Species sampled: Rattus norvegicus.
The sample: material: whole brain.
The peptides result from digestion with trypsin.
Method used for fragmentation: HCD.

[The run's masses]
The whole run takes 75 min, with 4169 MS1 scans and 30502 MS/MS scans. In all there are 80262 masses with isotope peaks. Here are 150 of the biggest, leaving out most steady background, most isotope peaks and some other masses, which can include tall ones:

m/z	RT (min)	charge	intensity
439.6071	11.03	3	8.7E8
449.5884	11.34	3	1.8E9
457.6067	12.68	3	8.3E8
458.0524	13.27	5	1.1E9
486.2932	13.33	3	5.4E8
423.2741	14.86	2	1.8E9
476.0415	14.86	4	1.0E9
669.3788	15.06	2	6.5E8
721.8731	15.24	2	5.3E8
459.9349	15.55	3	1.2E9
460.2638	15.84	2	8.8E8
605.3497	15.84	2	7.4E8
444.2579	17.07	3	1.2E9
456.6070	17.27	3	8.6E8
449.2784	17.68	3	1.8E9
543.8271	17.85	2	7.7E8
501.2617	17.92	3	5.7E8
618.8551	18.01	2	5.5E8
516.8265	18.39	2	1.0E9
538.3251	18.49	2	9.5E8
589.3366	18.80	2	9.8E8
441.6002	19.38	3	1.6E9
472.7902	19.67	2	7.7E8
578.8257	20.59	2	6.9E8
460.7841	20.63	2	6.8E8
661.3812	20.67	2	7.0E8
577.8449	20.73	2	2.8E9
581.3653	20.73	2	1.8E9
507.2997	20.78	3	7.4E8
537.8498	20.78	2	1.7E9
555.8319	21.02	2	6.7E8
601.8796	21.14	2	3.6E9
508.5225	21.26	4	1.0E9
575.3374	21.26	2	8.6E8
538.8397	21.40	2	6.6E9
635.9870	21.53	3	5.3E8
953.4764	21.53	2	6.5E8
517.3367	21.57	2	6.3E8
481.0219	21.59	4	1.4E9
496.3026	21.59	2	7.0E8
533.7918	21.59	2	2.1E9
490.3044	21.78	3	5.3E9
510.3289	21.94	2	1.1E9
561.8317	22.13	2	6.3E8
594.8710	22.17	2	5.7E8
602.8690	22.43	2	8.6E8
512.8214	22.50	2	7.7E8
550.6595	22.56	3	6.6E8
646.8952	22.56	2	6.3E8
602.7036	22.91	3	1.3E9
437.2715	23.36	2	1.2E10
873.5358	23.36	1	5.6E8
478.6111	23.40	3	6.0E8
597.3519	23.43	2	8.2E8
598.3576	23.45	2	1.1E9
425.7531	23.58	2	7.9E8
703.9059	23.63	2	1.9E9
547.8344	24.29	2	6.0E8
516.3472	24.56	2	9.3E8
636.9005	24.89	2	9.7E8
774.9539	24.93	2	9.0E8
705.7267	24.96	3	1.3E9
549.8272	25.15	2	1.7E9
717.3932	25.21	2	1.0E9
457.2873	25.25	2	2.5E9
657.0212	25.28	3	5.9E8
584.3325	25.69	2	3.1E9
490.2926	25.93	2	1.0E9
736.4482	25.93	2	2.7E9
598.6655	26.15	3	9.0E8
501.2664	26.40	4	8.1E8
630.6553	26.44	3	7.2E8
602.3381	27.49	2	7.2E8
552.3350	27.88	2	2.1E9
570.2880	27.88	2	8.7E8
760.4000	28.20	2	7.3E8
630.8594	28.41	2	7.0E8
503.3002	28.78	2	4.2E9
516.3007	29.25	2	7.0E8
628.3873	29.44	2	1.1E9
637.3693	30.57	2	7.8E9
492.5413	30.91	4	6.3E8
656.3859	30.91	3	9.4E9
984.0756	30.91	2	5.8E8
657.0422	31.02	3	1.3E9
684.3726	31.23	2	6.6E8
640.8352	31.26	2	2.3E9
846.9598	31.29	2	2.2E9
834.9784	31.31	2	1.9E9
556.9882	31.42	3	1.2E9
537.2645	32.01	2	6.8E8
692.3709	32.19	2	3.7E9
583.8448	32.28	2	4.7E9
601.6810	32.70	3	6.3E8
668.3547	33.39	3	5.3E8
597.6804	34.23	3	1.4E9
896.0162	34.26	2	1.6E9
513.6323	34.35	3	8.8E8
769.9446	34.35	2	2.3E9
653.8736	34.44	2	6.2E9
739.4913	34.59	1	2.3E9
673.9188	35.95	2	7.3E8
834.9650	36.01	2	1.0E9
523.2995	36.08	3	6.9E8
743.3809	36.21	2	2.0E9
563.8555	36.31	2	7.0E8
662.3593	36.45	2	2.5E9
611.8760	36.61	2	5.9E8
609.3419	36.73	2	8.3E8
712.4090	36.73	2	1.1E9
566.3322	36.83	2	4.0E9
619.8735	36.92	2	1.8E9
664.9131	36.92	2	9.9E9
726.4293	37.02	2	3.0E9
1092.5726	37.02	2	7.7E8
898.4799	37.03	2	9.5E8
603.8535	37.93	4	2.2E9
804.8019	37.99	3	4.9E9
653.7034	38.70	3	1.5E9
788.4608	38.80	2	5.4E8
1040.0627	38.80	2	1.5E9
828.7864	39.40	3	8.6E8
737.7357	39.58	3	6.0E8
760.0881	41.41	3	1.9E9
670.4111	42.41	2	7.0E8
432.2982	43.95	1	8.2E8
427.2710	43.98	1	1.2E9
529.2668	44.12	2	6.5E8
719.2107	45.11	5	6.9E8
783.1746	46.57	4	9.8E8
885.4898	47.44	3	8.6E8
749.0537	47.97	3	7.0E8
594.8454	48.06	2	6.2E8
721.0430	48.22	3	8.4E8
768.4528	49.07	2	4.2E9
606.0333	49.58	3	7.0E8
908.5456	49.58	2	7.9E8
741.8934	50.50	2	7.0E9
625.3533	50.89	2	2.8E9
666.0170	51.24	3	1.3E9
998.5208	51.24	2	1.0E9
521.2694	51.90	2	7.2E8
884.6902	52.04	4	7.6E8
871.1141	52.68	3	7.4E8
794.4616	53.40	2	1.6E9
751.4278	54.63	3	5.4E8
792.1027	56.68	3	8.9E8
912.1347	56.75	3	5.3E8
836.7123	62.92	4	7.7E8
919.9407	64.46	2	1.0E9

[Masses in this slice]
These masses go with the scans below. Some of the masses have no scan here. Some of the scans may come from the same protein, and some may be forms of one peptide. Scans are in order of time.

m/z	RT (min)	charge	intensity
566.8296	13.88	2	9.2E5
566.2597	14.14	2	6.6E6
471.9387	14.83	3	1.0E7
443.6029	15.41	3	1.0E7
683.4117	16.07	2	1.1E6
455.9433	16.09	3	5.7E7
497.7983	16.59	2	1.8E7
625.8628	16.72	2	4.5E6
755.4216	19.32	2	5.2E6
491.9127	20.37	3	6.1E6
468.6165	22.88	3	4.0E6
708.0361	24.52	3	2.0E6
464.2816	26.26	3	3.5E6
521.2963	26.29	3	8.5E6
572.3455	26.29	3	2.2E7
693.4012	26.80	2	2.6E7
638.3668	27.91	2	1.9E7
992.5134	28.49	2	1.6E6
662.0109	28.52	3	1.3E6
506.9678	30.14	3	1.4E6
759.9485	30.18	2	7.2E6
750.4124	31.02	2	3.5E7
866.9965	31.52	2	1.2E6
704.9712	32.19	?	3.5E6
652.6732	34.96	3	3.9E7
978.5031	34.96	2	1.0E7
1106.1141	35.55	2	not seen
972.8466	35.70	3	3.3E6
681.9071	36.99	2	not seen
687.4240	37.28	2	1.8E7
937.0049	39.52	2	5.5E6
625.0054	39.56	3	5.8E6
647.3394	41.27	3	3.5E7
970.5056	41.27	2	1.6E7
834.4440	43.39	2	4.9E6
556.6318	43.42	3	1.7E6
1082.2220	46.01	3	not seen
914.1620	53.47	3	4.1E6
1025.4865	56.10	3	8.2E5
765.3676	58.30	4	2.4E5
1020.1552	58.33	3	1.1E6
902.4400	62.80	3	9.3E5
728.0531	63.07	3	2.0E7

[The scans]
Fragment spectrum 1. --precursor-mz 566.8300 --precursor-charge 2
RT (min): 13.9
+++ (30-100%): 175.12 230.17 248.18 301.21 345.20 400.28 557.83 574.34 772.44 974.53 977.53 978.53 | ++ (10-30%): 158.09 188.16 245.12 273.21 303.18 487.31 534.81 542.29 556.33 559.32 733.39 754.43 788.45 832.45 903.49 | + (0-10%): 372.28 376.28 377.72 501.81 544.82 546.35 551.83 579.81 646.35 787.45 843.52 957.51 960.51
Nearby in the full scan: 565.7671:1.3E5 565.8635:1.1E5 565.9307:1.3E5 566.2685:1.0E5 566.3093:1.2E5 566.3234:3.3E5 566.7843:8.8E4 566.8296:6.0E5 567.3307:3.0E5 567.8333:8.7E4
Best candidate: [TMT6plex]-AVSSPTVSR - 99%
Protein: Tubulin polymerization-promoting protein (Tppp, D3ZQL7)
Peak identities:
  158.09 y(1)-NH3
  175.12 y(1)
  230.17 cleaved tag
  245.12 y(2)-NH3
  273.21 a(1)
  301.21 b(1)
  372.28 a(2)
  400.28 b(2)
  487.31 b(3)
  542.29 y(5)-NH3
  546.35 a(4)
  556.33 b(4)-H2O
  557.83 p-H2O++
  559.32 y(5)
  574.34 b(4)
  646.35 y(6)
  733.39 y(7)
  754.43 b(6)-H2O
  772.44 b(6)
  832.45 y(8)

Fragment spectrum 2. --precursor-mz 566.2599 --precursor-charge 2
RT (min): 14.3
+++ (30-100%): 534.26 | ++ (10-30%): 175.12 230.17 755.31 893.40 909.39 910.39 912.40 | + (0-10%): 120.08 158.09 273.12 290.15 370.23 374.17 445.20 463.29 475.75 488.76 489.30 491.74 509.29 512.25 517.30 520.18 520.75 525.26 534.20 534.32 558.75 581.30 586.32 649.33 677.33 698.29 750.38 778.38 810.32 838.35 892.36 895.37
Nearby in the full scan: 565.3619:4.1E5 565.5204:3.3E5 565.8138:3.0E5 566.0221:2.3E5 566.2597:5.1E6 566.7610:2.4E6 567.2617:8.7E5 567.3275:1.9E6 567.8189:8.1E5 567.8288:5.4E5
Best candidate: [TMT6plex]-M[Oxidation]GFC[Carbamidomethyl]TDR - 99%
Protein: Hydroxymethylglutaryl-CoA synthase, cytoplasmic (Hmgcs1, P17425)
Peak identities:
  120.08 immonium F
  158.09 y(1)-NH3
  175.12 y(1)
  230.17 cleaved tag
  273.12 y(2)-NH3
  290.15 y(2)
  370.23 b(2)-CH4SO
  374.17 y(3)-NH3
  517.30 b(3)-CH4SO
  534.20 y(4)-NH3
  534.26 p-CH4SO++
  581.30 b(3)
  677.33 b(4)-CH4SO
  698.29 y(5)
  755.31 y(6)
  778.38 b(5)-CH4SO
  893.40 b(6)-CH4SO

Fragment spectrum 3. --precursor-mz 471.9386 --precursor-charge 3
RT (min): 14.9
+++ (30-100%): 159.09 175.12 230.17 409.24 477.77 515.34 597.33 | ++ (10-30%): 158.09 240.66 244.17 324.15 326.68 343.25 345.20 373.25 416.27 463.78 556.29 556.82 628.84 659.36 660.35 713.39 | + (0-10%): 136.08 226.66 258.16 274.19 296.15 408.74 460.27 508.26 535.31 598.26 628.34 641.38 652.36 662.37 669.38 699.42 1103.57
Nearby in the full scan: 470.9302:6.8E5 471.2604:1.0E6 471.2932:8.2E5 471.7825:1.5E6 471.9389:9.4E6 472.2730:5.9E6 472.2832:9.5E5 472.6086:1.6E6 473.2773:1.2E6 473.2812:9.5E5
Best candidate: [TMT6plex]-DK[TMT6plex]DHWVR - 99%
Protein: Protein-lysine N-trimethyltransferase SMYD5 (Smyd5, D3ZII8)
Peak identities:
  158.09 y(1)-NH3
  159.09 immonium W
  175.12 y(1)
  230.17 cleaved tag
  274.19 y(2)
  296.15 int(HW-CO)
  324.15 int(HW)
  345.20 b(1)
  409.24 b(3)++
  460.27 y(3)
  477.77 b(4)++
  535.31 y(6)++
  597.33 y(4)

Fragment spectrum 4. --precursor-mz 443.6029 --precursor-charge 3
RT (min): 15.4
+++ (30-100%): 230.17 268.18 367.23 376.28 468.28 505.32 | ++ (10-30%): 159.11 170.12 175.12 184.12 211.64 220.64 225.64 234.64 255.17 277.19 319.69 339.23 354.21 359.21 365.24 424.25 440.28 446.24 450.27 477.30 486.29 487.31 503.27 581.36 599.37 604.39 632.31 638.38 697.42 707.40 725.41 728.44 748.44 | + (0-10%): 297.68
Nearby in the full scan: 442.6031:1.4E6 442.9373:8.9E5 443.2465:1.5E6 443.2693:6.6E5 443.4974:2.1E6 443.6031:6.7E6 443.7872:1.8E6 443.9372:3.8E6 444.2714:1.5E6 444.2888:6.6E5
Best candidate: [TMT6plex]-HTLGSVEK[TMT6plex] - 99%
Protein: TBC1 domain family, member 10b (Predicted) (Tbc1d10b, A6I9M3)
Peak identities:
  184.12 b(1)++
  225.64 b(2)-H2O++
  230.17 cleaved tag
  234.64 b(2)++
  319.69 b(4)++
  339.23 a(1)
  354.21 b(5)-H2O++
  367.23 b(1)
  376.28 y(1)
  440.28 a(2)
  450.27 b(2)-H2O
  468.28 b(2)
  487.31 y(2)-H2O
  505.32 y(2)
  581.36 b(3)
  604.39 y(3)
  638.38 b(4)
  697.42 a(5)
  707.40 b(5)-H2O
  725.41 b(5)
  748.44 y(5)

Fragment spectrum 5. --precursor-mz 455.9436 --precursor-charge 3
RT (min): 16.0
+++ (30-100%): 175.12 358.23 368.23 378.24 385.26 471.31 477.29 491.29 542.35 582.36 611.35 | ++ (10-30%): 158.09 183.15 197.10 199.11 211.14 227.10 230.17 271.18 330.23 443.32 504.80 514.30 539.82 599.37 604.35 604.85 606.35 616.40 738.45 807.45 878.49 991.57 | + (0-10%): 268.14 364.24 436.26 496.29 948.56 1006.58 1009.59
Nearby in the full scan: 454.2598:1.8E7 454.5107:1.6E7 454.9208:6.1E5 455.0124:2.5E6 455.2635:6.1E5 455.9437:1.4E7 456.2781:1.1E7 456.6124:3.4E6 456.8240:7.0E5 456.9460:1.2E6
Best candidate: [TMT6plex]-QLAGRPEPLR - 99%
Protein: Protein tweety homolog (Ttyh3, A0A0G2K0W3)
Peak identities:
  158.09 y(1)-NH3
  175.12 y(1)
  183.15 int(PL-CO)
  199.11 int(PE-CO)
  211.14 int(PL)
  227.10 int(PE)
  230.17 cleaved tag
  271.18 y(2)-NH3
  330.23 a(1)
  358.23 b(1)
  368.23 y(3)-NH3
  378.24 b(5)++
  385.26 y(3)
  443.32 a(2)
  471.31 b(2)
  491.29 b(7)++
  496.29 y(4)-H2O
  504.80 y(9)++
  514.30 y(4)
  539.82 b(8)++
  542.35 b(3)
  599.37 b(4)
  611.35 y(5)
  738.45 b(5)-NH3
  807.45 y(7)-NH3
  878.49 y(8)-NH3
  991.57 y(9)-NH3

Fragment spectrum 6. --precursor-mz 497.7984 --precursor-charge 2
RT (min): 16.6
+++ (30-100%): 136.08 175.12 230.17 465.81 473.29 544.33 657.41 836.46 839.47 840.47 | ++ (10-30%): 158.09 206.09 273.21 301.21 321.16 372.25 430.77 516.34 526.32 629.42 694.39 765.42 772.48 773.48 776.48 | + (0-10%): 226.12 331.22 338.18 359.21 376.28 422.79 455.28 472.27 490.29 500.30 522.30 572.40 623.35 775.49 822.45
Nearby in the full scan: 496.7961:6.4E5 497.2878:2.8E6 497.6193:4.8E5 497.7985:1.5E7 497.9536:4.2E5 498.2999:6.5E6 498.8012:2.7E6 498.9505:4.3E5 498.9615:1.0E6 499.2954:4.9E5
Best candidate: [TMT6plex]-AATAIYR - 99%
Protein: RALY heterogeneous nuclear ribonucleoprotein (Raly, E9PTI6)
Peak identities:
  136.08 immonium Y
  158.09 y(1)-NH3
  175.12 y(1)
  230.17 cleaved tag
  273.21 a(1)
  301.21 b(1)
  321.16 y(2)-NH3
  338.18 y(2)
  372.25 b(2)
  455.28 b(3)-H2O
  473.29 b(3)
  516.34 a(4)
  522.30 y(4)
  526.32 b(4)-H2O
  544.33 b(4)
  623.35 y(5)
  629.42 a(5)
  657.41 b(5)
  694.39 y(6)

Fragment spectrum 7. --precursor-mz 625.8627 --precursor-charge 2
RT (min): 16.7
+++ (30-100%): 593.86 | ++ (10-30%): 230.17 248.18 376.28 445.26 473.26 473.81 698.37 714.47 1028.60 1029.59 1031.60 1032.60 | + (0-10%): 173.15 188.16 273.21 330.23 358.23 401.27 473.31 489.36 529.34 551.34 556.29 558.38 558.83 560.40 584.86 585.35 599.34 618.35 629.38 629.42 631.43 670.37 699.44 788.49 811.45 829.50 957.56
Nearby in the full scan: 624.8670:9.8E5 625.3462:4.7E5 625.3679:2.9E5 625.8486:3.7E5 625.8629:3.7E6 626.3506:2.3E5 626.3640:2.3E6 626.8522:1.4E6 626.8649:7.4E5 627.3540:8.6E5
Best candidate: [TMT6plex]-QDM[Oxidation]AALK[TMT6plex] - 99%
Protein: cysteine--tRNA ligase (Cars2, A0A8I5ZXZ9)
Peak identities:
  230.17 cleaved tag
  330.23 a(1)
  358.23 b(1)
  376.28 y(1)
  445.26 a(2)
  473.26 b(2)
  489.36 y(2)
  556.29 b(3)-CH4SO
  560.40 y(3)
  593.86 p-CH4SO++
  631.43 y(4)
  698.37 b(5)-CH4SO
  714.47 y(5)-CH4SO
  811.45 b(6)-CH4SO
  829.50 y(6)-CH4SO

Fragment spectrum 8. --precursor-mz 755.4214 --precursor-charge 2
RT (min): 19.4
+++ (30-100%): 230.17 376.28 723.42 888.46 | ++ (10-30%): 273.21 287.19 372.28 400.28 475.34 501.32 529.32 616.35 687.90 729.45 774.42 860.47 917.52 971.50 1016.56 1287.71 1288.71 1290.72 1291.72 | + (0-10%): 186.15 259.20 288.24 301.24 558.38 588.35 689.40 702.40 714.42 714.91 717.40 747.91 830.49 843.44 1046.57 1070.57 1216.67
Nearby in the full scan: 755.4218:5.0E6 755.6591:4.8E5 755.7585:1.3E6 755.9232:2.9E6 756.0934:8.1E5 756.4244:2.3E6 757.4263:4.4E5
Best candidate: [TMT6plex]-GIESTGNM[Oxidation]VK[TMT6plex] - 99%
Protein: Filamin B (Flnb, A0A0G2JXT8)
Peak identities:
  230.17 cleaved tag
  259.20 a(1)
  287.19 b(1)
  372.28 a(2)
  376.28 y(1)
  400.28 b(2)
  475.34 y(2)
  501.32 a(3)
  529.32 b(3)
  558.38 y(3)-CH4SO
  588.35 a(4)
  616.35 b(4)
  689.40 a(5)
  717.40 b(5)
  723.42 p-CH4SO++
  729.45 y(5)-CH4SO
  774.42 b(6)
  830.49 y(6)-CH4SO
  860.47 a(7)
  888.46 b(7)
  917.52 y(7)-CH4SO
  971.50 b(8)-CH4SO
  1046.57 y(8)-CH4SO
  1070.57 b(9)-CH4SO

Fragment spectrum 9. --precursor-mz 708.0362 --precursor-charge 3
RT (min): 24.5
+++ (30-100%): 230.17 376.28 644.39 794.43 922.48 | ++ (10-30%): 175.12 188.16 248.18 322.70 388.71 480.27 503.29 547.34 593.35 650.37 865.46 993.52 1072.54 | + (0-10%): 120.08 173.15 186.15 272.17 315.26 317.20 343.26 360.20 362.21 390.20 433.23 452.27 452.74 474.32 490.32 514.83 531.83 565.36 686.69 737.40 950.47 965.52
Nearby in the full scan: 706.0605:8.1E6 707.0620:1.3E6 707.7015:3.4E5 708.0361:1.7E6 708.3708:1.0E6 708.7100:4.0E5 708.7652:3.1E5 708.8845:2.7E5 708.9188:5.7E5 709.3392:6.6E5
Best candidate: [TMT6plex]-SYLGSGAGAAGGGGADPGNK[TMT6plex] - 99%
Protein: Transcription factor YY2 (Yy1, Q8CHJ4)
Peak identities:
  230.17 cleaved tag
  317.20 b(1)
  322.70 y(4)++
  376.28 y(1)
  452.27 a(2)
  480.27 b(2)
  490.32 y(2)
  547.34 y(3)
  565.36 a(3)
  593.35 b(3)
  644.39 y(4)
  650.37 b(4)
  737.40 b(5)
  794.43 b(6)
  865.46 b(7)
  922.48 b(8)
  965.52 a(9)
  993.52 b(9)

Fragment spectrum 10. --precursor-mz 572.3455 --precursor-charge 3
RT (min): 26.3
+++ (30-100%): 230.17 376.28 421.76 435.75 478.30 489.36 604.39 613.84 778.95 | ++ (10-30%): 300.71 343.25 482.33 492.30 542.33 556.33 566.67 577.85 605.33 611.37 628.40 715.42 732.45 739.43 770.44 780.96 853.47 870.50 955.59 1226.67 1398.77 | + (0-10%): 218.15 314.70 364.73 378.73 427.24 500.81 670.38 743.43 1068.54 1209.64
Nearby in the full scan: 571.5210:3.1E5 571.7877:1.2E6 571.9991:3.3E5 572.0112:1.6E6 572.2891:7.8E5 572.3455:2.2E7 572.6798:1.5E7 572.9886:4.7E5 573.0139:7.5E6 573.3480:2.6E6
Best candidate: [TMT6plex]-IREQNLQDIK[TMT6plex] - 99%
Protein: Alpha-adducin (Add1, Q63028)
Peak identities:
  230.17 cleaved tag
  314.70 b(3)++
  343.25 b(1)
  376.28 y(1)
  378.73 b(4)++
  427.24 b(5)-NH3++
  435.75 b(5)++
  482.33 b(2)-NH3
  489.36 y(2)
  492.30 b(6)++
  556.33 b(7)++
  566.67 p-NH3+++
  604.39 y(3)
  605.33 b(8)-NH3++
  611.37 b(3)-NH3
  613.84 b(8)++
  628.40 b(3)
  670.38 b(9)++
  715.42 y(4)-NH3
  732.45 y(4)
  739.43 b(4)-NH3
  853.47 b(5)-NH3
  870.50 b(5)
  1209.64 b(8)-NH3
  1226.67 b(8)

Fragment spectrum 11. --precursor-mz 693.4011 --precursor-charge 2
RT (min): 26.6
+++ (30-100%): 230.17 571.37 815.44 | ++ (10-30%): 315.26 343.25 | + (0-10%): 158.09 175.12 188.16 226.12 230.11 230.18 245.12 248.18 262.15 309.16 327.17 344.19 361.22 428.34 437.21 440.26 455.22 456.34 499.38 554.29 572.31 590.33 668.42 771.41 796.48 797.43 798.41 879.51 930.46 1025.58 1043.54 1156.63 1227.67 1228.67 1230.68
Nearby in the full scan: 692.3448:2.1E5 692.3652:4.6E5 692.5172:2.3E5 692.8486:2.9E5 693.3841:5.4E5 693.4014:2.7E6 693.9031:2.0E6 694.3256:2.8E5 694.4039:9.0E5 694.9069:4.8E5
Best candidate: [TMT6plex]-LIDPQTQVSR - 99%
Protein: DCC-interacting protein 13-beta (Appl2, B4F779)
Peak identities:
  158.09 y(1)-NH3
  175.12 y(1)
  226.12 int(PQ)
  230.11 int(QT)
  230.17 cleaved tag
  245.12 y(2)-NH3
  262.15 y(2)
  309.16 int(PQT-H2O)
  315.26 a(1)
  327.17 int(PQT)
  343.25 b(1)
  344.19 y(3)-NH3
  361.22 y(3)
  428.34 a(2)
  455.22 int(PQTQ)
  456.34 b(2)
  554.29 int(PQTQV)
  571.37 b(3)
  572.31 y(5)-H2O
  590.33 y(5)
  668.42 b(4)
  796.48 b(5)
  797.43 y(7)-H2O
  798.41 y(7)-NH3
  815.44 y(7)
  879.51 b(6)-H2O
  930.46 y(8)
  1025.58 b(7)
  1043.54 y(9)

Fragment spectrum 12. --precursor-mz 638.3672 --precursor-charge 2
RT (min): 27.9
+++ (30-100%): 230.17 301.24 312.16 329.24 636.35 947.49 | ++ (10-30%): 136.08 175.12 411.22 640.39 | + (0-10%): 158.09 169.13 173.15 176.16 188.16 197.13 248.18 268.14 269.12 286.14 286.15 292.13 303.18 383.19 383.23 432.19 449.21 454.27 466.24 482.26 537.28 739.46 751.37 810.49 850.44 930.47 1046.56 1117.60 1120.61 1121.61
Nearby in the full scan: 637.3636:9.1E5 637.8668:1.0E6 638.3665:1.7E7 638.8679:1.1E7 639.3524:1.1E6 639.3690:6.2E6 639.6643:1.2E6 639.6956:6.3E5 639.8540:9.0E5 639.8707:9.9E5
Best candidate: [TMT6plex]-VPVDVAYQR - 99%
Protein: Plectin (Plec, P30427)
Peak identities:
  136.08 immonium Y
  158.09 y(1)-NH3
  169.13 int(PV-CO)
  175.12 y(1)
  197.13 int(PV)
  230.17 cleaved tag
  286.14 int(DVA)
  286.15 y(2)-NH3
  292.13 int(YQ)
  301.24 a(1)
  303.18 y(2)
  312.16 int(PVD)
  329.24 b(1)
  411.22 int(PVDV)
  449.21 y(3)-NH3
  466.24 y(3)
  482.26 int(PVDVA)
  537.28 y(4)
  636.35 y(5)
  640.39 b(4)
  739.46 b(5)
  751.37 y(6)
  810.49 b(6)
  850.44 y(7)
  930.47 y(8)-NH3
  947.49 y(8)

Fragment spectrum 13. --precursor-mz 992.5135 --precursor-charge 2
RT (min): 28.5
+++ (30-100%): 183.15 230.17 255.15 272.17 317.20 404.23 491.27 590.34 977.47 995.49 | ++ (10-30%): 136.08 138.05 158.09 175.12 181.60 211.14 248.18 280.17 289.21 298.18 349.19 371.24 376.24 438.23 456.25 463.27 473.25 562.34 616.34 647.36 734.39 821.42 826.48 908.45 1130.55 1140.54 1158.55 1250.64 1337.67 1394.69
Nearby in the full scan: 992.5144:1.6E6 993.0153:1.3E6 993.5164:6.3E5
Best candidate: [TMT6plex]-SSSVGSSSSYPISSAVPR - 99%
Protein: Plectin (Plec, P30427)
Peak identities:
  136.08 immonium Y
  158.09 y(1)-NH3
  175.12 y(1)
  183.15 int(PI-CO)
  211.14 int(PI)
  230.17 cleaved tag
  255.15 y(2)-NH3
  272.17 y(2)
  280.17 int(PIS-H2O)
  289.21 a(1)
  298.18 int(PIS)
  317.20 b(1)
  371.24 y(3)
  376.24 a(2)
  404.23 b(2)
  456.25 int(PISSA)
  463.27 a(3)
  473.25 b(3)-H2O
  491.27 b(3)
  562.34 a(4)
  590.34 b(4)
  616.34 y(6)
  647.36 b(5)
  734.39 b(6)
  821.42 b(7)
  826.48 y(8)
  908.45 b(8)
  977.47 b(9)-H2O
  995.49 b(9)
  1130.55 a(10)
  1140.54 b(10)-H2O
  1158.55 b(10)
  1250.64 y(12)
  1337.67 y(13)
  1394.69 y(14)

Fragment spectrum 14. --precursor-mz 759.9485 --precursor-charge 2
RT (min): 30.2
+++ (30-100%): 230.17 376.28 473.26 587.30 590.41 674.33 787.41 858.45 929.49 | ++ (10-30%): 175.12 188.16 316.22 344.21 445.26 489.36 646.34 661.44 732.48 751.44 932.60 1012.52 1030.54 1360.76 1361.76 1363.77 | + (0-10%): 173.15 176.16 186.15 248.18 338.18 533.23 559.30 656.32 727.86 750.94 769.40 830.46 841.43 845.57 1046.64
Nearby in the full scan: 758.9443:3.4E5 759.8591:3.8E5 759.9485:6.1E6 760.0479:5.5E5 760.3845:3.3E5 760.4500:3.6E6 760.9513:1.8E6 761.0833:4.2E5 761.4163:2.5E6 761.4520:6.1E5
Best candidate: [TMT6plex]-NENSLAATLK[TMT6plex] - 99%
Protein: Vacuolar ATPase assembly factor VMA21 (Vma21, A0ABK0M2Z8)
Peak identities:
  230.17 cleaved tag
  316.22 a(1)
  344.21 b(1)
  376.28 y(1)
  445.26 a(2)
  473.26 b(2)
  489.36 y(2)
  559.30 a(3)
  587.30 b(3)
  590.41 y(3)
  646.34 a(4)
  656.32 b(4)-H2O
  661.44 y(4)
  674.33 b(4)
  732.48 y(5)
  750.94 p-H2O++
  751.44 p-NH3++
  769.40 b(5)-H2O
  787.41 b(5)
  830.46 a(6)
  841.43 b(6)-NH3
  845.57 y(6)
  858.45 b(6)
  929.49 b(7)
  932.60 y(7)
  1012.52 b(8)-H2O
  1030.54 b(8)
  1046.64 y(8)

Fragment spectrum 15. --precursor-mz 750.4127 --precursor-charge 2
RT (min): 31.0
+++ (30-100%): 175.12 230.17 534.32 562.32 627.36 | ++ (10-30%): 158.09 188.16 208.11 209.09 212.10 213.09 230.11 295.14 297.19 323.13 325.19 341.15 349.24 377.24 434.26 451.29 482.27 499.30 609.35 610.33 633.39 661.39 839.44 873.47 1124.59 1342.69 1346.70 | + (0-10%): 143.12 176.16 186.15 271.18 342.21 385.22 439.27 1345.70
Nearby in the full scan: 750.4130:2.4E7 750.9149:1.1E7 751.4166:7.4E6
Best candidate: [TMT6plex]-FGQVPDQPGGLR - 99%
Protein: Guanine nucleotide-exchange factor SEC12 (Preb, Q9WTV0)
Peak identities:
  158.09 y(1)-NH3
  175.12 y(1)
  212.10 int(PGG)
  213.09 int(PD)
  230.17 cleaved tag
  271.18 y(2)-NH3
  325.19 int(QVP)
  341.15 int(PDQ)
  349.24 a(1)
  377.24 b(1)
  385.22 y(4)-NH3
  434.26 b(2)
  482.27 y(5)-NH3
  499.30 y(5)
  534.32 a(3)
  562.32 b(3)
  610.33 y(6)-NH3
  627.36 y(6)
  633.39 a(4)
  661.39 b(4)
  839.44 y(8)
  873.47 b(6)

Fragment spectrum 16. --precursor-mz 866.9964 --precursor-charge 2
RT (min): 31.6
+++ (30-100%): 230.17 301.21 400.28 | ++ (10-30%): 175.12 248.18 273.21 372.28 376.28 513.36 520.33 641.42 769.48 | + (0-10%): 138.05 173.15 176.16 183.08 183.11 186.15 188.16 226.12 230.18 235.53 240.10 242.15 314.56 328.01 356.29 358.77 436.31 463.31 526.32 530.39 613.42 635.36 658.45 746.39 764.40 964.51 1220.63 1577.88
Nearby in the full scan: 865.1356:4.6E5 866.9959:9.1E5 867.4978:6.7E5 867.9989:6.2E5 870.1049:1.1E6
Best candidate: [TMT6plex]-AVLQQVTEDGSK[TMT6plex] - 99%
Protein: Probable arginine--tRNA ligase, mitochondrial (Rars2, B0BNA3)
Peak identities:
  230.17 cleaved tag
  242.15 int(LQ)
  273.21 a(1)
  301.21 b(1)
  372.28 a(2)
  376.28 y(1)
  400.28 b(2)
  463.31 y(2)
  513.36 b(3)
  520.33 y(3)
  613.42 a(4)
  635.36 y(4)
  641.42 b(4)
  746.39 y(5)-H2O
  764.40 y(5)
  769.48 b(5)
  964.51 y(7)
  1220.63 y(9)

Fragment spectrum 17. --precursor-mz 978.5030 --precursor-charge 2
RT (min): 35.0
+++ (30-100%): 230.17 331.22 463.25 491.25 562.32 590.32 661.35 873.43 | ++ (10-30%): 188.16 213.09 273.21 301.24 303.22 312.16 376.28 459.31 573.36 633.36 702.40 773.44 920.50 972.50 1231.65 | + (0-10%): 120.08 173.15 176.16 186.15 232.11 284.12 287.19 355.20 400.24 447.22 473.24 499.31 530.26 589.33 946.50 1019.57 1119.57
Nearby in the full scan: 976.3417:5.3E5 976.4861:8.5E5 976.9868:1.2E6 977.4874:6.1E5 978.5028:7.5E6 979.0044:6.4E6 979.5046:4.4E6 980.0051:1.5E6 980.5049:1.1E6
Best candidate: [TMT6plex]-TC[Carbamidomethyl]VAPDVFAENM[Oxidation]K[TMT6plex] - 99%
Protein: Hydroxymethylglutaryl-CoA synthase, cytoplasmic (Hmgcs1, P17425)
Peak identities:
  120.08 immonium F
  213.09 int(PD)
  230.17 cleaved tag
  284.12 int(APD)
  303.22 a(1)
  312.16 int(PDV)
  331.22 b(1)
  376.28 y(1)
  447.22 int(VFAE)
  459.31 y(2)-CH4SO
  463.25 a(2)
  473.24 b(2)-H2O
  491.25 b(2)
  530.26 int(PDVFA)
  562.32 a(3)
  573.36 y(3)-CH4SO
  590.32 b(3)
  633.36 a(4)
  661.35 b(4)
  702.40 y(4)-CH4SO
  773.44 y(5)-CH4SO
  873.43 b(6)
  920.50 y(6)-CH4SO
  946.50 p-CH4SO++
  972.50 b(7)
  1019.57 y(7)-CH4SO
  1119.57 b(8)
  1231.65 y(9)-CH4SO

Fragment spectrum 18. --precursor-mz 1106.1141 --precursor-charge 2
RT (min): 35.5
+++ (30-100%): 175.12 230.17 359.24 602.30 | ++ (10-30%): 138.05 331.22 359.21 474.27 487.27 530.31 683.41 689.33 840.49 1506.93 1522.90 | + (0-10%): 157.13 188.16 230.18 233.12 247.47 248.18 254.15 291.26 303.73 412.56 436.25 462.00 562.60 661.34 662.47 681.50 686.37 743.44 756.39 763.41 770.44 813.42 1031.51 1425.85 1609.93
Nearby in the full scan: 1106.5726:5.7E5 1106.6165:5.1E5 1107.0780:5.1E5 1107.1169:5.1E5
Best candidate: [TMT6plex]-EQDSPPMK[TMT6plex]PGVLDAIR - 99%
Protein: Reticulon-1 (Rtn1, Q64548)
Peak identities:
  175.12 y(1)
  230.17 cleaved tag
  254.15 int(PGV)
  331.22 a(1)
  359.21 b(1)
  359.24 y(3)
  474.27 y(4)
  487.27 b(2)
  602.30 b(3)
  661.34 a(4)
  683.41 int(PPMK[TMT6plex])
  686.37 b(8)++
  689.33 b(4)
  743.44 y(7)
  763.41 b(10)++
  840.49 y(8)
  1425.85 y(11)
  1522.90 y(12)
  1609.93 y(13)

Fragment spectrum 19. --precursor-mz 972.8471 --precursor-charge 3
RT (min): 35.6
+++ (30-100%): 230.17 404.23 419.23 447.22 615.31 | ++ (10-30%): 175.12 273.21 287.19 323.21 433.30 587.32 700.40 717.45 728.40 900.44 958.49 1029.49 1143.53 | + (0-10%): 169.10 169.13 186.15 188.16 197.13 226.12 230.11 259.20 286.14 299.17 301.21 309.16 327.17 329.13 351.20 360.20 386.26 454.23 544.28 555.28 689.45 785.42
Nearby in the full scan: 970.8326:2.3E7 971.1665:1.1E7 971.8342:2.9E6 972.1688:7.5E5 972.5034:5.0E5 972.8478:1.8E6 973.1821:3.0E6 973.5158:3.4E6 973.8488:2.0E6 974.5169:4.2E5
Best candidate: [TMT6plex]-GC[Carbamidomethyl]PALGDENVPVYK[TMT6plex]PQTLDTQR - 99%
Protein: Choline dehydrogenase, mitochondrial (Chdh, Q6UPE0)
Peak identities:
  169.10 int(PA)
  169.13 int(VP-CO)
  175.12 y(1)
  197.13 int(VP)
  226.12 int(PQ)
  230.11 int(QT)
  230.17 cleaved tag
  259.20 a(1)
  286.14 int(LGD)
  287.19 b(1)
  309.16 int(PQT-H2O)
  327.17 int(PQT)
  329.13 int(C[Carbamidomethyl]PA)
  404.23 y(3)
  419.23 a(2)
  447.22 b(2)
  454.23 int(PALGD)
  544.28 b(3)
  555.28 int(PQTLD)
  587.32 a(4)
  615.31 b(4)
  700.40 a(5)
  717.45 int(PVYK[TMT6plex])
  728.40 b(5)
  785.42 b(6)
  900.44 b(7)
  958.49 y(8)
  1029.49 b(8)
  1143.53 b(9)

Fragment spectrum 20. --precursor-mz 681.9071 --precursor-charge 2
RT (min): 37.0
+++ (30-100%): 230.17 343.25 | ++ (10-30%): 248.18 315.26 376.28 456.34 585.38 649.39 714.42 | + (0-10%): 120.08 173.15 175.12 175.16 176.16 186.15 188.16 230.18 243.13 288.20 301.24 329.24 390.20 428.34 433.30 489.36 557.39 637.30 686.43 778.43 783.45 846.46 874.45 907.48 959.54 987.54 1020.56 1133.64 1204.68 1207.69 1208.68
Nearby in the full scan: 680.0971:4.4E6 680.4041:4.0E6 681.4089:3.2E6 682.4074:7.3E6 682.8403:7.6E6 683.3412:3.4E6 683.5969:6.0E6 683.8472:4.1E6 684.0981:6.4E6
Best candidate: [TMT6plex]-LLEEC[Carbamidomethyl]LK[TMT6plex] - 99%
Protein: NACHT and WD repeat domain containing 2 (Nwd2, A0A0G2JZT1)
Peak identities:
  230.17 cleaved tag
  243.13 int(LE)
  315.26 a(1)
  343.25 b(1)
  376.28 y(1)
  428.34 a(2)
  456.34 b(2)
  489.36 y(2)
  557.39 a(3)
  585.38 b(3)
  649.39 y(3)
  686.43 a(4)
  714.42 b(4)
  778.43 y(4)
  846.46 a(5)
  874.45 b(5)
  907.48 y(5)
  959.54 a(6)
  987.54 b(6)
  1020.56 y(6)

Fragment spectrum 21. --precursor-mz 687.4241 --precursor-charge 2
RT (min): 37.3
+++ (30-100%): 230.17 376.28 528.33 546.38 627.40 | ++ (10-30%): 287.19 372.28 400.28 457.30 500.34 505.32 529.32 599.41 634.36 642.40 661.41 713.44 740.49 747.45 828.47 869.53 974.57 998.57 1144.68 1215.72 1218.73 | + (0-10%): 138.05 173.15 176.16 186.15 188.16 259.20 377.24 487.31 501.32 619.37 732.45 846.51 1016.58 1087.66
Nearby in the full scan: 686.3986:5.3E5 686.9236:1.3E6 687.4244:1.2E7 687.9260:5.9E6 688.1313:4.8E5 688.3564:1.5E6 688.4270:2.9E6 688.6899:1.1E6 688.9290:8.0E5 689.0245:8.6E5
Best candidate: [TMT6plex]-GLGAVLEEK[TMT6plex] - 99%
Protein: Tripartite motif-containing protein 46 (Trim46, A0A0G2JXN2)
Peak identities:
  230.17 cleaved tag
  259.20 a(1)
  287.19 b(1)
  372.28 a(2)
  376.28 y(1)
  400.28 b(2)
  457.30 b(3)
  487.31 y(2)-H2O
  500.34 a(4)
  505.32 y(2)
  528.33 b(4)
  599.41 a(5)
  627.40 b(5)
  634.36 y(3)
  740.49 b(6)
  747.45 y(4)
  846.51 y(5)
  869.53 b(7)
  974.57 y(7)
  998.57 b(8)
  1087.66 y(8)

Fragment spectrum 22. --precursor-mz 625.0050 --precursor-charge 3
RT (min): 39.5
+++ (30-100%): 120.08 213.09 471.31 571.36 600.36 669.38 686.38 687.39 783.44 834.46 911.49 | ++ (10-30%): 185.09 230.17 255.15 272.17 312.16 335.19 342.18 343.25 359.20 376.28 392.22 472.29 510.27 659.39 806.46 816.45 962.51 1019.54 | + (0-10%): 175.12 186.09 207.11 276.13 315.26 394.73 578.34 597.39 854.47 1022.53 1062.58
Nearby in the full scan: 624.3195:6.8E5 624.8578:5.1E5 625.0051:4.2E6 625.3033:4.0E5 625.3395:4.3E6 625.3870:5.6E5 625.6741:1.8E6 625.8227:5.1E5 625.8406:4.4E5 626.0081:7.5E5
Best candidate: [TMT6plex]-LQESFQGAPDVISPR - 99%
Protein: Tripartite motif-containing protein 46 (Trim46, A0A0G2JXN2)
Peak identities:
  120.08 immonium F
  175.12 y(1)
  185.09 int(SP)
  186.09 int(QG)
  213.09 int(PD)
  230.17 cleaved tag
  255.15 y(2)-NH3
  272.17 y(2)
  276.13 int(FQ)
  312.16 int(PDV)
  315.26 a(1)
  342.18 y(3)-NH3
  343.25 b(1)
  359.20 y(3)
  392.22 y(7)++
  471.31 b(2)
  472.29 y(4)
  571.36 y(5)
  600.36 b(3)
  659.39 a(4)
  669.38 b(4)-H2O
  686.38 y(6)
  687.39 b(4)
  783.44 y(7)
  806.46 a(5)
  816.45 b(5)-H2O
  834.46 b(5)
  854.47 y(8)
  911.49 y(9)
  962.51 b(6)
  1019.54 b(7)
  1022.53 y(10)-NH3

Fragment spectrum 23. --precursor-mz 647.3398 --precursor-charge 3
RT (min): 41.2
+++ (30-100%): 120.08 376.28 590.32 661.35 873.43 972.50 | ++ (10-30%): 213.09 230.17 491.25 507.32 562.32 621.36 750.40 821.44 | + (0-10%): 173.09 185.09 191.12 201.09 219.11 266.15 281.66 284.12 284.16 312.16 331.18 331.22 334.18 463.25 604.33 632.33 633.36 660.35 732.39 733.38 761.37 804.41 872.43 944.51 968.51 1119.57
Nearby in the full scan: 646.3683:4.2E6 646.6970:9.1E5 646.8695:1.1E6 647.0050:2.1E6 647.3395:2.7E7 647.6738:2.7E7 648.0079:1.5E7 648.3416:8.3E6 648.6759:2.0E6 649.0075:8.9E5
Compared with scan 17, the neutral mass is about 15.99 Da lighter. Shared peaks include scan 17's b(1), b(2), b(3), b(4), b(6), b(7), b(8) and y(1).
Best candidate: [TMT6plex]-TC[Carbamidomethyl]VAPDVFAENMK[TMT6plex] - 99%
Protein: Hydroxymethylglutaryl-CoA synthase, cytoplasmic (Hmgcs1, P17425)
Peak identities:
  120.08 immonium F
  173.09 int(AE-CO)
  185.09 int(PD-CO)
  191.12 int(FA-CO)
  201.09 int(AE)
  213.09 int(PD)
  219.11 int(FA)
  230.17 cleaved tag
  284.12 int(APD)
  312.16 int(PDV)
  331.22 b(1)
  376.28 y(1)
  463.25 a(2)
  491.25 b(2)
  507.32 y(2)
  562.32 a(3)
  590.32 b(3)
  604.33 y(3)-NH3
  621.36 y(3)
  633.36 a(4)
  661.35 b(4)
  732.39 y(4)-H2O
  733.38 y(4)-NH3
  750.40 y(4)
  804.41 y(5)-NH3
  821.44 y(5)
  873.43 b(6)
  944.51 a(7)
  968.51 y(6)
  972.50 b(7)
  1119.57 b(8)

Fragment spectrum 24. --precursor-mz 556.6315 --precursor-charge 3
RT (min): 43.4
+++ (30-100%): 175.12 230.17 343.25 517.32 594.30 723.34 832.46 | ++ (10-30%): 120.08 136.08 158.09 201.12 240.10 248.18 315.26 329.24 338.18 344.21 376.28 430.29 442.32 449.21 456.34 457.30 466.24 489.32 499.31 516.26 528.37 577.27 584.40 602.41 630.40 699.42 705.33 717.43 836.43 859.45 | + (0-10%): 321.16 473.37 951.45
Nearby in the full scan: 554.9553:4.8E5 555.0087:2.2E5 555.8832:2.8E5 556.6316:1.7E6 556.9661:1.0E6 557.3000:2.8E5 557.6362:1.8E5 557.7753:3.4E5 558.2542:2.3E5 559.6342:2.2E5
Best candidate: [TMT6plex]-LSSLSDLEQQYR - 99%
Protein: Receptor tyrosine-protein kinase erbB-4 (Erbb4, Q62956)
Peak identities:
  136.08 immonium Y
  158.09 y(1)-NH3
  175.12 y(1)
  201.12 int(SL)
  230.17 cleaved tag
  315.26 a(1)
  321.16 y(2)-NH3
  338.18 y(2)
  343.25 b(1)
  430.29 b(2)
  449.21 y(3)-NH3
  466.24 y(3)
  489.32 a(3)
  499.31 b(3)-H2O
  517.32 b(3)
  577.27 y(4)-NH3
  594.30 y(4)
  602.41 a(4)
  630.40 b(4)
  699.42 b(5)-H2O
  705.33 y(5)-H2O
  717.43 b(5)
  723.34 y(5)
  832.46 b(6)
  836.43 y(6)
  951.45 y(7)

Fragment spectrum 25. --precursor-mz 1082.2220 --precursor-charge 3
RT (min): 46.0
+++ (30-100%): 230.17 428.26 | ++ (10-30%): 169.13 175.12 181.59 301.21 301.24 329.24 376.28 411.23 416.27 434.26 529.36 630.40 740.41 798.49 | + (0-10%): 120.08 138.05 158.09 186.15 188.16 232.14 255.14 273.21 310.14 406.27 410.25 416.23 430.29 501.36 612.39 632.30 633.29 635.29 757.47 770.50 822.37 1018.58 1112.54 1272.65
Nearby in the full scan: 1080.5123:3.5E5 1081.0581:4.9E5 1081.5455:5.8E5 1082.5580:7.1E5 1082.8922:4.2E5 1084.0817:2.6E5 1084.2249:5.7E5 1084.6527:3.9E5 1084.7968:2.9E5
Best candidate: [TMT6plex]-VTVTPAPETTENFQDLGSTSSLGPGISGPR - 90%
Protein: TBC1 domain family, member 10b (Predicted) (Tbc1d10b, A6I9M3)
Peak identities:
  120.08 immonium F
  158.09 y(1)-NH3
  175.12 y(1)
  230.17 cleaved tag
  255.14 y(2)-NH3
  301.24 a(1)
  329.24 b(1)
  416.23 y(4)
  430.29 b(2)
  501.36 a(3)
  529.36 b(3)
  612.39 b(4)-H2O
  630.40 b(4)
  740.41 y(8)
  770.50 a(6)
  798.49 b(6)
  1272.65 y(14)

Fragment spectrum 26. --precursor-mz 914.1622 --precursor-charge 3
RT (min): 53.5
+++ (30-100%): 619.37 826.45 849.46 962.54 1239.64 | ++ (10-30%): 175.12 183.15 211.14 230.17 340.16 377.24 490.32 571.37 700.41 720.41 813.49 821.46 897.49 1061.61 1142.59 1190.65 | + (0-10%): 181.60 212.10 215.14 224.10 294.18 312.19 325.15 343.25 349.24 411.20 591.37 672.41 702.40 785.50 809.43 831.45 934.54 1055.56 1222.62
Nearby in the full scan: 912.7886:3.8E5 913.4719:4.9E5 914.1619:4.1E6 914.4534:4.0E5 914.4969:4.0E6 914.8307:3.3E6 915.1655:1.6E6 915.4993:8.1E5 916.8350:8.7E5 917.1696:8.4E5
Best candidate: [TMT6plex]-FLETELVEPLTPSGTAPNQAQLR - 99%
Protein: Receptor tyrosine-protein kinase erbB-4 (Erbb4, Q62956)
Peak identities:
  175.12 y(1)
  183.15 int(PL-CO)
  211.14 int(PL)
  212.10 int(PN)
  215.14 int(LT)
  230.17 cleaved tag
  294.18 int(PLT-H2O)
  312.19 int(PLT)
  340.16 int(PNQ)
  349.24 a(1)
  377.24 b(1)
  411.20 int(APNQ)
  490.32 b(2)
  591.37 a(3)
  619.37 b(3)
  702.40 b(4)-H2O
  720.41 b(4)
  809.43 y(7)-NH3
  821.46 a(5)
  826.45 y(7)
  831.45 b(5)-H2O
  849.46 b(5)
  897.49 y(8)
  934.54 a(6)
  962.54 b(6)
  1055.56 y(10)
  1061.61 b(7)
  1142.59 y(11)
  1190.65 b(8)
  1222.62 y(12)-NH3
  1239.64 y(12)

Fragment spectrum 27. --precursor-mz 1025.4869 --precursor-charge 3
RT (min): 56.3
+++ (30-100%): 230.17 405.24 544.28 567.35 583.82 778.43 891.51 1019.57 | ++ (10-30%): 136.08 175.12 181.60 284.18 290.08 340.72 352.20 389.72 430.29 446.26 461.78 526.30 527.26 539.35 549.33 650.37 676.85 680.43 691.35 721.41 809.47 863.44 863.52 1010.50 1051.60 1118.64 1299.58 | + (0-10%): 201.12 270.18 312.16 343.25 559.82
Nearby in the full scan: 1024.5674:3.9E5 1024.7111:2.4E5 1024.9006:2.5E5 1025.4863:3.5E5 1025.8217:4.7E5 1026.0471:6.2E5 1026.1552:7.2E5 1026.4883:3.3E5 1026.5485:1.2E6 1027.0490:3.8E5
Best candidate: [TMT6plex]-LSHLELEDEGM[Oxidation]YIC[Carbamidomethyl]EFATFPTGNR - 99%
Protein: Nectin-1 (Nectin1, A6J3U6)
Peak identities:
  136.08 immonium Y
  175.12 y(1)
  230.17 cleaved tag
  284.18 b(3)++
  290.08 int(C[Carbamidomethyl]E)
  340.72 b(4)++
  343.25 b(1)
  405.24 b(5)++
  430.29 b(2)
  461.78 b(6)++
  526.30 b(7)++
  527.26 y(5)-NH3
  539.35 a(3)
  544.28 y(5)
  567.35 b(3)
  583.82 b(8)++
  676.85 b(10)++
  680.43 b(4)
  691.35 y(6)
  809.47 b(5)
  863.44 y(8)
  1010.50 y(9)
  1051.60 b(7)
  1299.58 y(11)

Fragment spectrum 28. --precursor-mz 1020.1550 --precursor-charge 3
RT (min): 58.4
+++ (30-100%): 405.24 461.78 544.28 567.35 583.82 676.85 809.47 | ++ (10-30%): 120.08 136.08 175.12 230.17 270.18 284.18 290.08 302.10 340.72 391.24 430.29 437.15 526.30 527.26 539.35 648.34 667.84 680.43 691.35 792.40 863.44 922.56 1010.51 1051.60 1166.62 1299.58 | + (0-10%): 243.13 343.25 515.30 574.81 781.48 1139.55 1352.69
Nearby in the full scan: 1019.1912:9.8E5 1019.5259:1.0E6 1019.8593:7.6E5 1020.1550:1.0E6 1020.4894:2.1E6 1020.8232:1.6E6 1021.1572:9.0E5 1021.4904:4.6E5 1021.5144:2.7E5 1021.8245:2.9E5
Against scan 27, the neutral mass is about 16.00 Da lighter. Shared peaks include scan 27's b(8)++, b(10)++, y(1), y(5), y(6), y(8), y(9) and y(11).
Best candidate: [TMT6plex]-LSHLELEDEGMYIC[Carbamidomethyl]EFATFPTGNR - 99%
Protein: Nectin-1 (Nectin1, A6J3U6)
Peak identities:
  120.08 immonium F
  136.08 immonium Y
  175.12 y(1)
  230.17 cleaved tag
  243.13 int(LE)
  284.18 b(3)++
  290.08 int(C[Carbamidomethyl]E)
  302.10 int(DEG)
  340.72 b(4)++
  343.25 b(1)
  405.24 b(5)++
  430.29 b(2)
  437.15 int(C[Carbamidomethyl]EF)
  461.78 b(6)++
  526.30 b(7)++
  527.26 y(5)-NH3
  539.35 a(3)
  544.28 y(5)
  567.35 b(3)
  574.81 b(8)-H2O++
  583.82 b(8)++
  648.34 b(9)++
  667.84 b(10)-H2O++
  676.85 b(10)++
  680.43 b(4)
  691.35 y(6)
  781.48 a(5)
  792.40 y(7)
  809.47 b(5)
  863.44 y(8)
  922.56 b(6)
  1010.51 y(9)
  1051.60 b(7)
  1139.55 y(10)
  1166.62 b(8)
  1299.58 y(11)
  1352.69 b(10)

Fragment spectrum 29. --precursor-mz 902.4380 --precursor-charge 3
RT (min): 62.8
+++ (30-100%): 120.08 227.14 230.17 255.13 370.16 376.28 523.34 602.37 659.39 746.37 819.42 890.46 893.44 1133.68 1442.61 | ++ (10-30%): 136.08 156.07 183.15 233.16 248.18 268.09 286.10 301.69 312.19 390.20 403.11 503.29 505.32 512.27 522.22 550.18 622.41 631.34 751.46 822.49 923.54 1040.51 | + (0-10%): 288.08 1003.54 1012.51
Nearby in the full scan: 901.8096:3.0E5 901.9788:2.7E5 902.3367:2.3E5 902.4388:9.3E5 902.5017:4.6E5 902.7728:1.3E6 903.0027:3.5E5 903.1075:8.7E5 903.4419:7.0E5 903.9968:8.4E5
Best candidate: [TMT6plex]-C[Carbamidomethyl]LQDFFGDDDIFIAC[Carbamidomethyl]GPEK[TMT6plex] - 99%
Protein: Serine/threonine-protein kinase DCLK1 (Dclk1, A0A8I5ZWQ8)
Peak identities:
  120.08 immonium F
  230.17 cleaved tag
  288.08 int(GDD)
  301.69 y(3)++
  376.28 y(1)
  390.20 b(1)
  403.11 int(GDDD)
  503.29 b(2)
  505.32 y(2)
  602.37 y(3)
  631.34 b(3)
  659.39 y(4)
  746.37 b(4)
  819.42 y(5)
  890.46 y(6)
  893.44 b(5)
  1003.54 y(7)
  1012.51 a(6)
  1040.51 b(6)
  1442.61 b(10)

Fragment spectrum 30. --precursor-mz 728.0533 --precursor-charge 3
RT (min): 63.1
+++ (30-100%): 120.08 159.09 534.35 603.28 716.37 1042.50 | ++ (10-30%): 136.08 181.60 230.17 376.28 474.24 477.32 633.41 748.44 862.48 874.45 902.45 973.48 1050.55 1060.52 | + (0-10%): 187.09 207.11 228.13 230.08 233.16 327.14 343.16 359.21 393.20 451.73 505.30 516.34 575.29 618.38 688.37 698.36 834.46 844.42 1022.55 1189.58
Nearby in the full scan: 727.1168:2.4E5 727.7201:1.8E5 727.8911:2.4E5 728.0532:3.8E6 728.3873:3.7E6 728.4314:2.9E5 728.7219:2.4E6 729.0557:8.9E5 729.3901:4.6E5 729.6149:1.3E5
Best candidate: [TMT6plex]-EDELWASFLNDVGTK[TMT6plex] - 99%
Protein: Craniofacial development protein 1 (Cfdp1, Q75UQ2)
Peak identities:
  120.08 immonium F
  159.09 immonium W
  228.13 int(LN)
  230.08 int(ND)
  230.17 cleaved tag
  343.16 int(LND)
  359.21 b(1)
  376.28 y(1)
  474.24 b(2)
  477.32 y(2)
  516.34 y(3)-H2O
  534.35 y(3)
  575.29 a(3)
  603.28 b(3)
  633.41 y(4)
  688.37 a(4)
  698.36 b(4)-H2O
  716.37 b(4)
  748.44 y(5)
  862.48 y(6)
  874.45 a(5)
  902.45 b(5)
  973.48 b(6)
  1042.50 b(7)-H2O
  1060.52 b(7)
  1189.58 b(8)-H2O

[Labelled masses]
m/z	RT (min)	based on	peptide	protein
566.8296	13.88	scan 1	[TMT6plex]-AVSSPTVSR	Tppp
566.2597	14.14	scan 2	[TMT6plex]-M[Oxidation]GFC[Carbamidomethyl]TDR	Hmgcs1
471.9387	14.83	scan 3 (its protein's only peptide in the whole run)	[TMT6plex]-DK[TMT6plex]DHWVR	Smyd5 (rests on one peptide)
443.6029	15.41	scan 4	[TMT6plex]-HTLGSVEK[TMT6plex]	Tbc1d10b
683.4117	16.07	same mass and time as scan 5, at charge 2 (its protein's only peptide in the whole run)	[TMT6plex]-QLAGRPEPLR	Ttyh3 (rests on one peptide)
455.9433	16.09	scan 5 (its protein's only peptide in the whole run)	[TMT6plex]-QLAGRPEPLR	Ttyh3 (rests on one peptide)
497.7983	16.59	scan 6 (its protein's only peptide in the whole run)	[TMT6plex]-AATAIYR	Raly (rests on one peptide)
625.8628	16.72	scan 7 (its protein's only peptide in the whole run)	[TMT6plex]-QDM[Oxidation]AALK[TMT6plex]	Cars2 (rests on one peptide)
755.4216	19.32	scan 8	[TMT6plex]-GIESTGNM[Oxidation]VK[TMT6plex]	Flnb
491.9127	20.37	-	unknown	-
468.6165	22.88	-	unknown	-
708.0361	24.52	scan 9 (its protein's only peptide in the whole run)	[TMT6plex]-SYLGSGAGAAGGGGADPGNK[TMT6plex]	Yy1 (rests on one peptide)
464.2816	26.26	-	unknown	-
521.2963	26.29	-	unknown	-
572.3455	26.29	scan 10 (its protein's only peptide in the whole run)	[TMT6plex]-IREQNLQDIK[TMT6plex]	Add1 (rests on one peptide)
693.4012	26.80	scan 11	[TMT6plex]-LIDPQTQVSR	Appl2
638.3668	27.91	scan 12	[TMT6plex]-VPVDVAYQR	Plec
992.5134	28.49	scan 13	[TMT6plex]-SSSVGSSSSYPISSAVPR	Plec
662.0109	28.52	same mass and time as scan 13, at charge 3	[TMT6plex]-SSSVGSSSSYPISSAVPR	Plec
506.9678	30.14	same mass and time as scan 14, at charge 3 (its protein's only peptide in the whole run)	[TMT6plex]-NENSLAATLK[TMT6plex]	Vma21 (rests on one peptide)
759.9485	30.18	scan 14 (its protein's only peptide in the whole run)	[TMT6plex]-NENSLAATLK[TMT6plex]	Vma21 (rests on one peptide)
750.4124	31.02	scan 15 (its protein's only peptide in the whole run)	[TMT6plex]-FGQVPDQPGGLR	Preb (rests on one peptide)
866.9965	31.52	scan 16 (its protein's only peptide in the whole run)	[TMT6plex]-AVLQQVTEDGSK[TMT6plex]	Rars2 (rests on one peptide)
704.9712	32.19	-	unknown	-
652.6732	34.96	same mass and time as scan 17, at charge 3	[TMT6plex]-TC[Carbamidomethyl]VAPDVFAENM[Oxidation]K[TMT6plex]	Hmgcs1
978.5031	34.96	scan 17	[TMT6plex]-TC[Carbamidomethyl]VAPDVFAENM[Oxidation]K[TMT6plex]	Hmgcs1
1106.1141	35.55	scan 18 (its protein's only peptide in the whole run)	[TMT6plex]-EQDSPPMK[TMT6plex]PGVLDAIR	Rtn1 (rests on one peptide)
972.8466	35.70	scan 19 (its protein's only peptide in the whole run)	[TMT6plex]-GC[Carbamidomethyl]PALGDENVPVYK[TMT6plex]PQTLDTQR	Chdh (rests on one peptide)
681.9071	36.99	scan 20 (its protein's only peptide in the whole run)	[TMT6plex]-LLEEC[Carbamidomethyl]LK[TMT6plex]	Nwd2 (rests on one peptide)
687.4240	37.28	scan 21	[TMT6plex]-GLGAVLEEK[TMT6plex]	Trim46
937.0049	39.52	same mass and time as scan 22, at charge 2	[TMT6plex]-LQESFQGAPDVISPR	Trim46
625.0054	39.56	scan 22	[TMT6plex]-LQESFQGAPDVISPR	Trim46
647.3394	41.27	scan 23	[TMT6plex]-TC[Carbamidomethyl]VAPDVFAENMK[TMT6plex]	Hmgcs1
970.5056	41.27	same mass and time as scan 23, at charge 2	[TMT6plex]-TC[Carbamidomethyl]VAPDVFAENMK[TMT6plex]	Hmgcs1
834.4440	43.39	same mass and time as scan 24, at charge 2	[TMT6plex]-LSSLSDLEQQYR	Erbb4
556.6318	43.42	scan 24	[TMT6plex]-LSSLSDLEQQYR	Erbb4
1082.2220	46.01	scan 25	[TMT6plex]-VTVTPAPETTENFQDLGSTSSLGPGISGPR	Tbc1d10b
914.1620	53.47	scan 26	[TMT6plex]-FLETELVEPLTPSGTAPNQAQLR	Erbb4
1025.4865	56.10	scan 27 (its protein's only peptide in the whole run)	[TMT6plex]-LSHLELEDEGM[Oxidation]YIC[Carbamidomethyl]EFATFPTGNR	Nectin1 (rests on one peptide)
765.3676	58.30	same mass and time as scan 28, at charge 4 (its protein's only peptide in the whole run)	[TMT6plex]-LSHLELEDEGMYIC[Carbamidomethyl]EFATFPTGNR	Nectin1 (rests on one peptide)
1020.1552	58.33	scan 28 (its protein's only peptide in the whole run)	[TMT6plex]-LSHLELEDEGMYIC[Carbamidomethyl]EFATFPTGNR	Nectin1 (rests on one peptide)
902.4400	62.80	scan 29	[TMT6plex]-C[Carbamidomethyl]LQDFFGDDDIFIAC[Carbamidomethyl]GPEK[TMT6plex]	Dclk1
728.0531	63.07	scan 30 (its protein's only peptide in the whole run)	[TMT6plex]-EDELWASFLNDVGTK[TMT6plex]	Cfdp1 (rests on one peptide)

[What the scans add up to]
- Scans 2, 17 and 23: 2 peptides of Hydroxymethylglutaryl-CoA synthase, cytoplasmic (Hmgcs1, P17425). These scans cover residues 56-62 and 416-428 of its 520 residues.
- Scans 4 and 25: 2 peptides of TBC1 domain family, member 10b (Predicted) (Tbc1d10b, A6I9M3). These scans cover residues 214-243 and 545-552 of its 795 residues.
- Scans 12 and 13: 2 peptides of Plectin (Plec, P30427). These scans cover residues 2964-2972 and 4387-4404 of its 4687 residues.
- Scans 21 and 22: 2 peptides of Tripartite motif-containing protein 46 (Trim46, A0A0G2JXN2). These scans cover residues 319-327 and 615-629 of its 759 residues.
- Scans 24 and 26: 2 peptides of Receptor tyrosine-protein kinase erbB-4 (Erbb4, Q62956). These scans cover residues 36-47 and 689-711 of its 1308 residues.